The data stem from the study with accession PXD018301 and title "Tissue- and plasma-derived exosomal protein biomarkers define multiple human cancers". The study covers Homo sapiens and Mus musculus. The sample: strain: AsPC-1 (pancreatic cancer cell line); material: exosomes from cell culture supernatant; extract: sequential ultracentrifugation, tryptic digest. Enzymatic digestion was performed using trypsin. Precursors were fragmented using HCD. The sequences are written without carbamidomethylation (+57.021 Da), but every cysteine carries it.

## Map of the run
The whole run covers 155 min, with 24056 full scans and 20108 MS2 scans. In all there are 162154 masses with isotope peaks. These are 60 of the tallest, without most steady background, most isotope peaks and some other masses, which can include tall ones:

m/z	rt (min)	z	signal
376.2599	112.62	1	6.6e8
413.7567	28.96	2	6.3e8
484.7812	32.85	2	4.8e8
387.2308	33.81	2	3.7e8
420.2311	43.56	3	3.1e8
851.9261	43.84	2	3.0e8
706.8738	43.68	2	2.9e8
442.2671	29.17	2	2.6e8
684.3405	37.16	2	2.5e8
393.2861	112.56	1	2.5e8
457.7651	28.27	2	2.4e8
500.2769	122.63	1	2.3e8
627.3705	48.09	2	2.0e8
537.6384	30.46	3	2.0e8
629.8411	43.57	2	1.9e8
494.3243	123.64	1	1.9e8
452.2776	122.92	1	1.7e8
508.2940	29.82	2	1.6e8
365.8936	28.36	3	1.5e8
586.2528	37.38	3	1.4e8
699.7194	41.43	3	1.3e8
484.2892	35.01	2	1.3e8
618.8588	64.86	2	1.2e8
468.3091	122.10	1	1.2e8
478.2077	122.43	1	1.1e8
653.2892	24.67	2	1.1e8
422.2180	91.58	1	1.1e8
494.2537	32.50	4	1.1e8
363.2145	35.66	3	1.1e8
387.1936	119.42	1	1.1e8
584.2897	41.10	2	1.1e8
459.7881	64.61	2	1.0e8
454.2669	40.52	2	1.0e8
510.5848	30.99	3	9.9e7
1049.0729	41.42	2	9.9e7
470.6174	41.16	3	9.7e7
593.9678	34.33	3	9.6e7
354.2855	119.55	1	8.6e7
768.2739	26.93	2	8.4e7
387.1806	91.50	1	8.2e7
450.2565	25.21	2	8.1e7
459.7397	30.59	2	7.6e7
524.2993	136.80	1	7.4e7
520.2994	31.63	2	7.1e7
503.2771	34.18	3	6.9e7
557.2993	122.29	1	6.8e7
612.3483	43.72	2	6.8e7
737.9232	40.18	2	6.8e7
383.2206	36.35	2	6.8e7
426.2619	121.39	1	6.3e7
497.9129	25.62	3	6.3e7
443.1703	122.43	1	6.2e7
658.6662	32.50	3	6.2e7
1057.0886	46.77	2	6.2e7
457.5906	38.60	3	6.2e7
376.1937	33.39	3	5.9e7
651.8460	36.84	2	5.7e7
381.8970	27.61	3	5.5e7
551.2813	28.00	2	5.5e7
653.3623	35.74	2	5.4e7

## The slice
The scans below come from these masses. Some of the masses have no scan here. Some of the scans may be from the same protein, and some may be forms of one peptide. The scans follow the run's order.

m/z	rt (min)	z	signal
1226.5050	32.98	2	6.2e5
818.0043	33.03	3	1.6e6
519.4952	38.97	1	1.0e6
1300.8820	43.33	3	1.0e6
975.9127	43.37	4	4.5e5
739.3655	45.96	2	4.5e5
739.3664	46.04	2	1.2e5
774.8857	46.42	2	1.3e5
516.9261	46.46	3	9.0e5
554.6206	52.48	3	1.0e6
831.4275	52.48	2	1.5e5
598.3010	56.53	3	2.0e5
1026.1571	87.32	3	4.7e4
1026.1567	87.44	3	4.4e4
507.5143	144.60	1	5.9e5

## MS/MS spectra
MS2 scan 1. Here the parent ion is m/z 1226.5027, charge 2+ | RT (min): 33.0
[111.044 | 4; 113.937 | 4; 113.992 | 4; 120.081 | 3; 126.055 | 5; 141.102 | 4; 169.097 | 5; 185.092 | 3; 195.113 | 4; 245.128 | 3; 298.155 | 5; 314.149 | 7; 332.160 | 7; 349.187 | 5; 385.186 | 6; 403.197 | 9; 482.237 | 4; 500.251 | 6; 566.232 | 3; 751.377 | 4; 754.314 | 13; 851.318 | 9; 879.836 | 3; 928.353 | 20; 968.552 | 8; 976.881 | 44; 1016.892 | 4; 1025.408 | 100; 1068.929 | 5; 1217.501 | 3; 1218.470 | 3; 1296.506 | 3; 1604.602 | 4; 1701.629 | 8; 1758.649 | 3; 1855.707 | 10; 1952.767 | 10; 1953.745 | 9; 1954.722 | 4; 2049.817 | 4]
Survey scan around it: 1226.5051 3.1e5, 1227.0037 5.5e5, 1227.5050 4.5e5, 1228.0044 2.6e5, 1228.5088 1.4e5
Fragment assignments:
  566.232 y5+
  754.314 y7+ +ST
  1701.629 y16+
  851.318 y16++
  1758.649 y17+ +G
  879.836 y17++
  1855.707 y18+ +P
  928.353 y18++
  1952.767 y19+ +P
  976.881 y19++
  2049.817 y20+ +P
  1025.408 y20++
  1068.929 y21++ +S
  169.097 b2+ +AP
  403.197 b4+ +FS
  500.251 b5+ +P
  751.377 b8+ +PPG
  245.128 y2-NH3+
  1016.892 y20-NH3++
  298.155 b3-H2O+
  385.186 b4-H2O+
  482.237 b5-H2O+
  141.102 a2+
  1217.501 p-H2O++
  185.092 internal SP
  195.113 internal PP
  314.149 internal PFS-H2O
  332.160 internal PFS
  349.187 internal PPPG
  120.081 imm F
Putative peptide: APFSPPPGPPCCSGSSDSTSGCSR
Assignment confidence: 90%
Source protein: Env polyprotein (Mela, Q04586, Mus musculus)

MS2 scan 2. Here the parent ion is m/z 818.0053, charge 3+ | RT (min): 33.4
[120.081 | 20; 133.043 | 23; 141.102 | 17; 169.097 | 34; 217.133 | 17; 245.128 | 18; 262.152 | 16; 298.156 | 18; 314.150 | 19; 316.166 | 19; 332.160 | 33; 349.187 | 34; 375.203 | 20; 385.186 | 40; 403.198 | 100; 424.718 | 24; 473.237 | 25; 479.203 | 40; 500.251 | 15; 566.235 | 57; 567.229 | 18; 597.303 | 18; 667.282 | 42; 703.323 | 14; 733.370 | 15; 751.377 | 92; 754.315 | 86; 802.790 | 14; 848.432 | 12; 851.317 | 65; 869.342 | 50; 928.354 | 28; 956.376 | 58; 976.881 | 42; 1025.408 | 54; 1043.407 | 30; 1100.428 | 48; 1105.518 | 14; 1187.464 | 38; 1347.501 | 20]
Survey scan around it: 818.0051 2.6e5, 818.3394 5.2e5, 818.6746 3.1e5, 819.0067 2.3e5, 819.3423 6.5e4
Same neutral mass as scan 1, in a different charge state and at about the same time. Shared peaks include that scan's b5+, b8+, y5+, y7+, y16++, y18++, y19++ and y20++.
Fragment assignments:
  262.152 y2+ +SR
  479.203 y4+ +GC
  566.235 y5+ +S
  667.282 y6+ +T
  754.315 y7+ +S
  869.342 y8+ +D
  956.376 y9+ +S
  1043.407 y10+ +S
  1100.428 y11+ +G
  1187.464 y12+ +S
  1347.501 y13+ +C
  802.790 y15++ +PC
  851.317 y16++ +P
  928.354 y18++ +PG
  976.881 y19++ +P
  1025.408 y20++ +P
  169.097 b2+ +AP
  316.166 b3+ +F
  403.198 b4+ +S
  500.251 b5+ +P
  597.303 b6+ +P
  751.377 b8+ +PG
  848.432 b9+ +P
  1105.518 b11+ +PC
  245.128 y2-NH3+
  298.156 b3-H2O+
  385.186 b4-H2O+
  733.370 b8-H2O+
  141.102 a2+
  375.203 a4+
  314.150 internal PFS-H2O
  332.160 internal PFS
  349.187 internal PPPG
  120.081 imm F
  133.043 imm C(cam)
Putative peptide: APFSPPPGPPCCSGSSDSTSGCSR
Assignment confidence: 95%
Source protein: Env polyprotein (Mela, Q04586, Mus musculus)

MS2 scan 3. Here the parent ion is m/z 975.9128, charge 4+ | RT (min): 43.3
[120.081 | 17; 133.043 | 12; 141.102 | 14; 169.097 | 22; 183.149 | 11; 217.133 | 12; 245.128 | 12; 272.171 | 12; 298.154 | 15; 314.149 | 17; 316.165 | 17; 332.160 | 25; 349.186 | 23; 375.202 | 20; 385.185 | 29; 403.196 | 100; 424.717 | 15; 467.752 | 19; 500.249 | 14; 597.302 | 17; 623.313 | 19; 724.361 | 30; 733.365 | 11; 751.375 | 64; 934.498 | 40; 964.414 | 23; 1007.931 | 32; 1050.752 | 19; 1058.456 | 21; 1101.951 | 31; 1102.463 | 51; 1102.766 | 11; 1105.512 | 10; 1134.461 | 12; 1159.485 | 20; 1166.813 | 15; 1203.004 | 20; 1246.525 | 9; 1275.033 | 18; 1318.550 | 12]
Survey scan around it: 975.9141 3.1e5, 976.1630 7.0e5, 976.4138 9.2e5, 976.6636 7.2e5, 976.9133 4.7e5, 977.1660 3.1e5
Relative to scan 2, this peptide measures about 1448.63 Da heavier. Shared peaks include scan 2's b2+, b3+, b4+, b5+, b6+, b8+ and b11+.
Fragment assignments:
  272.171 y2+ +PR
  623.313 y5+ +SYT
  724.361 y6+ +T
  934.498 y8+ +PL
  467.752 y8++
  964.414 y16++
  1007.931 y17++ +S
  1058.456 y18++ +T
  1159.485 y20++ +DS
  1203.004 y21++ +S
  1246.525 y22++ +S
  1318.550 y24++ +SG
  1050.752 y28+++
  1134.461 y31+++ +PPG
  1166.813 y32+++ +P
  169.097 b2+ +AP
  316.165 b3+ +F
  403.196 b4+ +S
  500.249 b5+ +P
  597.302 b6+ +P
  751.375 b8+ +PG
  1105.512 b11+ +PPC
  298.154 b3-H2O+
  385.185 b4-H2O+
  733.365 b8-H2O+
  141.102 a2+
  375.202 a4+
  217.133 internal PF-CO
  245.128 internal PF
  314.149 internal PFS-H2O
  332.160 internal PFS
  349.186 internal PPPG
  120.081 imm F
  133.043 imm C(cam)
Putative peptide: APFSPPPGPPCCSGSSDSTSGCSRDCEEPLTSYTPR
Assignment confidence: 85%
Alternatives: PAFSPPPGPPCCSGSSDSTSGCSRDCEEPLTSYTPR (confidence 15%)
The peaks leave doubt about the order of one residue pair.
Source protein: Env polyprotein (Mela, Q04586, Mus musculus)

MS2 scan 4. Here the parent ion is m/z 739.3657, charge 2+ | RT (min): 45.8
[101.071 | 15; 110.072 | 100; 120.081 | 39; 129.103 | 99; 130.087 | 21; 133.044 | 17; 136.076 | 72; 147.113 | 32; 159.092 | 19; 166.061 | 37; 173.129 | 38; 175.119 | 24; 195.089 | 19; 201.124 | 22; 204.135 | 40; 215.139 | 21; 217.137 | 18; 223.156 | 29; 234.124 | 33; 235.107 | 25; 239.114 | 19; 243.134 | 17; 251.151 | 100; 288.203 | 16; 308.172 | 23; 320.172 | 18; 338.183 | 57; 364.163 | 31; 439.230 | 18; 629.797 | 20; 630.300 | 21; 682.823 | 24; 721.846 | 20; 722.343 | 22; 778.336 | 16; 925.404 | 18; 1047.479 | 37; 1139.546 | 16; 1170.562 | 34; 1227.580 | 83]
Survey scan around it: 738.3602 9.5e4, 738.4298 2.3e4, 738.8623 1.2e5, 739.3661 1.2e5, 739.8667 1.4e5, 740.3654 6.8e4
Fragment assignments:
  175.119 y1+ +R
  338.183 y2+ +Y
  1170.562 y9+
  1227.580 y10+ +G
  682.823 y11++ +H
  251.151 b2+ +LH
  308.172 b3+ +G
  320.172 y2-H2O+
  223.156 a2+
  195.089 internal HG
  215.139 internal LE-CO
  243.134 internal LE
  110.072 imm H
  136.076 imm Y
  159.092 imm W
Putative peptide: LHGPSYWGLEYR
Assignment confidence: 85%
Source protein: Env polyprotein (Mela, Q04586, Mus musculus)

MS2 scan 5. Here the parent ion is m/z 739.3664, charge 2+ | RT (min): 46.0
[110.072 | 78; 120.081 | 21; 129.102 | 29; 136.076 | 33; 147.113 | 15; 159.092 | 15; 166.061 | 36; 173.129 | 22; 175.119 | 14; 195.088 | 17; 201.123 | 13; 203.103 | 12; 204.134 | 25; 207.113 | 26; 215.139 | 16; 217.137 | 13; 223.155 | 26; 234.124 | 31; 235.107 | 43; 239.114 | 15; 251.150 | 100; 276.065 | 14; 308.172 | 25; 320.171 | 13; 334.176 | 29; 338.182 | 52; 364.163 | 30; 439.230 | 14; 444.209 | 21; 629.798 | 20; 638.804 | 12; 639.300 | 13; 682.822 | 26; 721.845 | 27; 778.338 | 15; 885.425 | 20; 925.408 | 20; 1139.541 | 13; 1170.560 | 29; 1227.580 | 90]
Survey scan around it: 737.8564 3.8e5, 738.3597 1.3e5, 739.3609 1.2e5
Same precursor as scan 4 and at about the same time. Recurring here: scan 4's b2+, b3+, y1+, y2+, y9+, y10+ and y11++.
Fragment assignments:
  175.119 y1+ +R
  338.182 y2+ +Y
  1170.560 y9+
  1227.580 y10+ +G
  682.822 y11++ +H
  251.150 b2+ +LH
  308.172 b3+ +G
  320.171 y2-H2O+
  223.155 a2+
  195.088 internal HG
  110.072 imm H
  136.076 imm Y
  159.092 imm W
Putative peptide: LHGPSYWGLEYR
Assignment confidence: 85%
Source protein: Env polyprotein (Mela, Q04586, Mus musculus)

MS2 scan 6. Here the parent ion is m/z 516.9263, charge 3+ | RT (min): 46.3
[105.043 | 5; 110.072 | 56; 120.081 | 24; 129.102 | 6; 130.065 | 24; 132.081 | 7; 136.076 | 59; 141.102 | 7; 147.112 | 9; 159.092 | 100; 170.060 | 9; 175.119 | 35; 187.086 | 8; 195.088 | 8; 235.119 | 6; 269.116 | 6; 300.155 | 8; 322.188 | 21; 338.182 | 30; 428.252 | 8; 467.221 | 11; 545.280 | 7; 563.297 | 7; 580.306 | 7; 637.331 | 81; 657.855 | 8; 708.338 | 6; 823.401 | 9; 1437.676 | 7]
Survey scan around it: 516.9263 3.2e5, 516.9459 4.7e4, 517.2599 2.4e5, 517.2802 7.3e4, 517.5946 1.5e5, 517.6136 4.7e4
Compared with scan 5, this peptide measures about 71.04 Da heavier. Recurring here: scan 5's y1+ and y2+. Shifted by that mass: that scan's b2+ to 322.188 (b3+ here).
Fragment assignments:
  175.119 y1+ +R
  338.182 y2+ +Y
  467.221 y3+ +E
  580.306 y4+ +L
  637.331 y5+ +G
  823.401 y6+ +W
  322.188 b3+ +ALH
  563.297 b6+ +GPS
  545.280 b6-H2O+
  708.338 b7-H2O+
  195.088 internal HG
  300.155 internal GLE
  110.072 imm H
  136.076 imm Y
  159.092 imm W
Putative peptide: ALHGPSYWGLEYR
Assignment confidence: 99%
Source protein: Env polyprotein (Mela, Q04586, Mus musculus)

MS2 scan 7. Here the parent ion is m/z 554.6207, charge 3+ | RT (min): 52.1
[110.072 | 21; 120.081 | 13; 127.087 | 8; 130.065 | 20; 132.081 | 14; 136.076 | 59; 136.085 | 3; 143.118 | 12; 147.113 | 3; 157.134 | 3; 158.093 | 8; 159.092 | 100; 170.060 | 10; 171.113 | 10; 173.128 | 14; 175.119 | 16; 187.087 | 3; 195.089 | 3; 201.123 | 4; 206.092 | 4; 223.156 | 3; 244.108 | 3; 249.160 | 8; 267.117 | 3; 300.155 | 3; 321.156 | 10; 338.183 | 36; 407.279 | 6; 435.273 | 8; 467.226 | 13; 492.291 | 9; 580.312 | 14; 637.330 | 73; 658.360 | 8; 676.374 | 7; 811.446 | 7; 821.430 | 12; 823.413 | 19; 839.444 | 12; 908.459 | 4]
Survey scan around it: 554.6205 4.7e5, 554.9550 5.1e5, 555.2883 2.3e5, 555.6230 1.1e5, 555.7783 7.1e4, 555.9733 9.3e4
Relative to scan 6, this peptide measures about 113.08 Da heavier. The peaks in common include scan 6's y1+, y2+, y3+, y4+, y5+ and y6+. Moved by the same mass: that scan's b3+ to 435.273 (b4+ here), b6+ to 676.374 (b7+ here).
Fragment assignments:
  175.119 y1+ +R
  338.183 y2+ +Y
  467.226 y3+ +E
  580.312 y4+ +L
  637.330 y5+ +G
  823.413 y6+ +W
  435.273 b4+
  492.291 b5+ +G
  676.374 b7+ +PS
  839.444 b8+ +Y
  158.093 y1-NH3+
  321.156 y2-NH3+
  658.360 b7-H2O+
  821.430 b8-H2O+
  157.134 a2+
  407.279 a4+
  811.446 a8+
  143.118 internal GL-CO
  171.113 internal GL
  195.089 internal HG
  244.108 internal WG
  300.155 internal GLE
  110.072 imm H
  136.076 imm Y
  159.092 imm W
Putative peptide: LALHGPSYWGLEYR
Assignment confidence: 99%
Source protein: Env polyprotein (Mela, Q04586, Mus musculus)

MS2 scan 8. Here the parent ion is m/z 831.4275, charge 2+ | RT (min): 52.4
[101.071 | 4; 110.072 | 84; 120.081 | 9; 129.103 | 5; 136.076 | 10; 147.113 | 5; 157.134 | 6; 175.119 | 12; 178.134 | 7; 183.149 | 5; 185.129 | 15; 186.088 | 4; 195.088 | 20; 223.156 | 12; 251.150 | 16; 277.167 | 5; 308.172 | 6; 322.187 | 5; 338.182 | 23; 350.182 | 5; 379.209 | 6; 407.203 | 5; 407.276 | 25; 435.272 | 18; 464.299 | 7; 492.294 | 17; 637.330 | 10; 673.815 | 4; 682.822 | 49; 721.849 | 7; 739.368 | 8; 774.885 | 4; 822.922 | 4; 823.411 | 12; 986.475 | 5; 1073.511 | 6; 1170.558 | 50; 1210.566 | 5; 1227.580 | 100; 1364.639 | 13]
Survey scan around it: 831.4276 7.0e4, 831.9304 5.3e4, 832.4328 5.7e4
Same neutral mass as scan 7, at another charge and at about the same time. Recurring here: scan 7's b4+, b5+, y1+, y2+, y5+ and y6+.
Fragment assignments:
  175.119 y1+ +R
  338.182 y2+ +Y
  637.330 y5+ +GLE
  823.411 y6+ +W
  986.475 y7+ +Y
  1073.511 y8+ +S
  1170.558 y9+ +P
  1227.580 y10+ +G
  1364.639 y11+ +H
  682.822 y11++
  739.368 y12++ +L
  774.885 y13++ +A
  185.129 b2+ +LA
  435.272 b4+ +LH
  492.294 b5+ +G
  673.815 y11-H2O++
  157.134 a2+
  407.276 a4+
  464.299 a5+
  195.088 internal HG
  223.156 internal LH-CO
  251.150 internal LH
  308.172 internal LHG
  322.187 internal ALH
  379.209 internal ALHG
  110.072 imm H
  136.076 imm Y
Putative peptide: LALHGPSYWGLEYR
Assignment confidence: 99%
Source protein: Env polyprotein (Mela, Q04586, Mus musculus)

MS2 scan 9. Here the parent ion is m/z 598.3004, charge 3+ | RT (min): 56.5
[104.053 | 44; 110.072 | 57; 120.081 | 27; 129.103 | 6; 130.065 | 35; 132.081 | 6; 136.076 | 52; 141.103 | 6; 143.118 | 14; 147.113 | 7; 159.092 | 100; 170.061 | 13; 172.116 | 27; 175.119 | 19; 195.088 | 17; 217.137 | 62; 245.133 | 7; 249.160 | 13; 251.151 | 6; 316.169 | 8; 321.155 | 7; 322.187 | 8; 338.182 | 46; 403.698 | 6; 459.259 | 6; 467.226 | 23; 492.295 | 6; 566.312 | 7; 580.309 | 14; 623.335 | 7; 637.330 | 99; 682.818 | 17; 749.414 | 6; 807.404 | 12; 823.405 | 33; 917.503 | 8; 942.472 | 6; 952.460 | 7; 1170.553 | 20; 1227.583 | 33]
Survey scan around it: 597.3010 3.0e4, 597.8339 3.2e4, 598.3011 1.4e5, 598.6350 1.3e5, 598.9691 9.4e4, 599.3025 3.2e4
Compared with scan 8, this peptide measures about 131.04 Da heavier. Shared peaks include scan 8's y1+, y2+, y5+, y6+, y9+, y10+ and y11++. Moved by the same mass: that scan's b2+ to 316.169 (b3+ here), b4+ to 566.312 (b5+ here), b5+ to 623.335 (b6+ here).
Fragment assignments:
  175.119 y1+ +R
  338.182 y2+ +Y
  467.226 y3+ +E
  580.309 y4+ +L
  637.330 y5+ +G
  823.405 y6+ +W
  1170.553 y9+ +PSY
  1227.583 y10+ +G
  682.818 y11++ +H
  245.133 b2+ +ML
  316.169 b3+ +A
  566.312 b5+ +LH
  623.335 b6+ +G
  321.155 y2-NH3+
  403.698 y6-NH3++
  952.460 b9-H2O+
  217.137 a2+
  195.088 internal HG
  251.151 internal LH
  322.187 internal ALH
  104.053 imm M
  110.072 imm H
  136.076 imm Y
  159.092 imm W
Putative peptide: MLALHGPSYWGLEYR
Assignment confidence: 99%
Source protein: Env polyprotein (Mela, Q04586, Mus musculus)

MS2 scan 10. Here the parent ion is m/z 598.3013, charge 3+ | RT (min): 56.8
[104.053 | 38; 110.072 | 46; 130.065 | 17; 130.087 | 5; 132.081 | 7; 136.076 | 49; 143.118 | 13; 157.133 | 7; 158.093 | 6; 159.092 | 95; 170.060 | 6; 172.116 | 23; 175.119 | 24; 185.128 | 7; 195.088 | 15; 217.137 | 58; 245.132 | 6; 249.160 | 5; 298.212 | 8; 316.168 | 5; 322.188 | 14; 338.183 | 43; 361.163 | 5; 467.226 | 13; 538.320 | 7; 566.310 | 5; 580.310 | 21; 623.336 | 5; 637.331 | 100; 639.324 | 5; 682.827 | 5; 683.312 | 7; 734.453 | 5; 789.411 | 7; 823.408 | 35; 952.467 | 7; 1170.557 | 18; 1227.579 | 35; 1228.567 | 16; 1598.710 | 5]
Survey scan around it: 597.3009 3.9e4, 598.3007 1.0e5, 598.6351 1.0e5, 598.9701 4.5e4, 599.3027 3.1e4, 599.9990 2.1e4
Same precursor as scan 9 and at about the same time. The peaks in common include that scan's y2+, y3+, y4+, y5+, y6+, y9+, y10+ and y11++.
Fragment assignments:
  175.119 y1+ +R
  338.183 y2+ +Y
  467.226 y3+ +E
  580.310 y4+ +L
  637.331 y5+ +G
  823.408 y6+ +W
  1170.557 y9+ +PSY
  1227.579 y10+ +G
  682.827 y11++ +H
  245.132 b2+ +ML
  316.168 b3+ +A
  566.310 b5+ +LH
  623.336 b6+ +G
  158.093 y1-NH3+
  789.411 b8-H2O+
  952.467 b9-H2O+
  217.137 a2+
  538.320 a5+
  157.133 internal LA-CO
  185.128 internal LA
  195.088 internal HG
  298.212 internal LAL
  322.188 internal ALH
  104.053 imm M
  110.072 imm H
  136.076 imm Y
  159.092 imm W
Putative peptide: MLALHGPSYWGLEYR
Assignment confidence: 99%
Source protein: Env polyprotein (Mela, Q04586, Mus musculus)

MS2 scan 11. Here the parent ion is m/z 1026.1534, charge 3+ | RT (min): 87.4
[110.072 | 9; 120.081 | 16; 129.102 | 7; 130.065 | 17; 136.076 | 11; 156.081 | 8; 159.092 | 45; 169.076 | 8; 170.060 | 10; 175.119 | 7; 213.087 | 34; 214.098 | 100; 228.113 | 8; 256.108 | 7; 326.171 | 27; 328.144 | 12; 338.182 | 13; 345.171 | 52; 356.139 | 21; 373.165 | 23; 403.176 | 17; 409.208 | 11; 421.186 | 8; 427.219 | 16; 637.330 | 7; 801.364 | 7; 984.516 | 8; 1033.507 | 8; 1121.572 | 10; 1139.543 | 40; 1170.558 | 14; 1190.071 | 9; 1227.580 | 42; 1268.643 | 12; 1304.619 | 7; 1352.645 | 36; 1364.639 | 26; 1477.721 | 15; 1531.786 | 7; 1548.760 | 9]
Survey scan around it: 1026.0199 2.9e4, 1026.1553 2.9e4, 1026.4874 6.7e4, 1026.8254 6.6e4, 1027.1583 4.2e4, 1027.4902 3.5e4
Against scan 10, the neutral mass is about 1283.56 Da heavier. Shared peaks include that scan's y1+, y2+, y5+, y9+ and y10+.
Fragment assignments:
  175.119 y1+ +R
  338.182 y2+ +Y
  637.330 y5+ +GLE
  1170.558 y9+
  1227.580 y10+ +G
  1364.639 y11+ +H
  1477.721 y12+ +L
  1548.760 y13+ +A
  1033.507 y17++
  1139.543 y19++ +PD
  1190.071 y20++ +T
  1352.645 y23++ +PDL
  373.165 b2+ +WW
  345.171 a2+
  213.087 internal PD
  326.171 internal PDL
  427.219 internal PDLT
  110.072 imm H
  136.076 imm Y
  159.092 imm W
Putative peptide: WWPDLTPDLCMLALHGPSYWGLEYR
Assignment confidence: 99%
Source protein: Env polyprotein (Mela, Q04586, Mus musculus)

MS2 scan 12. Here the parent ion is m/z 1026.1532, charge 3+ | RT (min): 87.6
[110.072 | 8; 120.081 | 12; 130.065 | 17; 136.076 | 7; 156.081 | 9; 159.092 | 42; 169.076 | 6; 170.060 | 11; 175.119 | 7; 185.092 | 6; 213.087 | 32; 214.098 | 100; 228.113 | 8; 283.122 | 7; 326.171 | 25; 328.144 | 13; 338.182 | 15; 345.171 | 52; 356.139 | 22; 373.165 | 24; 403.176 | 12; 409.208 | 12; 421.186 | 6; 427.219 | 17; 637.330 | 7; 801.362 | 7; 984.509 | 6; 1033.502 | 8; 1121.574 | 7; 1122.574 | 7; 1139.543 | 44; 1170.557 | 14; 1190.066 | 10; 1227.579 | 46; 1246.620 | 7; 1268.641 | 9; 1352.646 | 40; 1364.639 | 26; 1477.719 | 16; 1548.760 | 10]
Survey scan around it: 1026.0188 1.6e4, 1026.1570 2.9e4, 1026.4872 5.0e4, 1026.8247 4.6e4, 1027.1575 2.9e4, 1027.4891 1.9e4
The same precursor as scan 11 and at about the same time. The peaks in common include that scan's y10+, y11+, y12+, y13+, y17++, y19++, y20++ and y23++.
Fragment assignments:
  175.119 y1+ +R
  338.182 y2+ +Y
  637.330 y5+ +GLE
  1170.557 y9+
  1227.579 y10+ +G
  1364.639 y11+ +H
  1477.719 y12+ +L
  1548.760 y13+ +A
  1033.502 y17++
  1139.543 y19++ +PD
  1190.066 y20++ +T
  1352.646 y23++ +PDL
  373.165 b2+ +WW
  345.171 a2+
  185.092 internal PS
  213.087 internal PD
  326.171 internal PDL
  427.219 internal PDLT
  110.072 imm H
  136.076 imm Y
  159.092 imm W
Putative peptide: WWPDLTPDLCMLALHGPSYWGLEYR
Assignment confidence: 99%
Source protein: Env polyprotein (Mela, Q04586, Mus musculus)

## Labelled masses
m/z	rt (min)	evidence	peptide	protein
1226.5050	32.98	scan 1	APFSPPPGPPCCSGSSDSTSGCSR	Mela
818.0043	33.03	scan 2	APFSPPPGPPCCSGSSDSTSGCSR	Mela
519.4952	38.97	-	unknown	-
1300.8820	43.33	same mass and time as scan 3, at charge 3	APFSPPPGPPCCSGSSDSTSGCSRDCEEPLTSYTPR	Mela
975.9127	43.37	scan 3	APFSPPPGPPCCSGSSDSTSGCSRDCEEPLTSYTPR	Mela
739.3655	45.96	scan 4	LHGPSYWGLEYR	Mela
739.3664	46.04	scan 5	LHGPSYWGLEYR	Mela
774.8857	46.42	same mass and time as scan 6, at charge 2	ALHGPSYWGLEYR	Mela
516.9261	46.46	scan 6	ALHGPSYWGLEYR	Mela
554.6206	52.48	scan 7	LALHGPSYWGLEYR	Mela
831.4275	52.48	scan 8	LALHGPSYWGLEYR	Mela
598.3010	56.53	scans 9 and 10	MLALHGPSYWGLEYR	Mela
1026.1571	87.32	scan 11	WWPDLTPDLCMLALHGPSYWGLEYR	Mela
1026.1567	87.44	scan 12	WWPDLTPDLCMLALHGPSYWGLEYR	Mela
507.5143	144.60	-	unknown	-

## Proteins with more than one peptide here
- Scans 1, 2, 3, 4, 5, 6, 7, 8, 9, 10, 11 and 12: 7 peptides of Env polyprotein (Mela, Q04586, Mus musculus). These scans cover residues 68-128 of its 669 residues.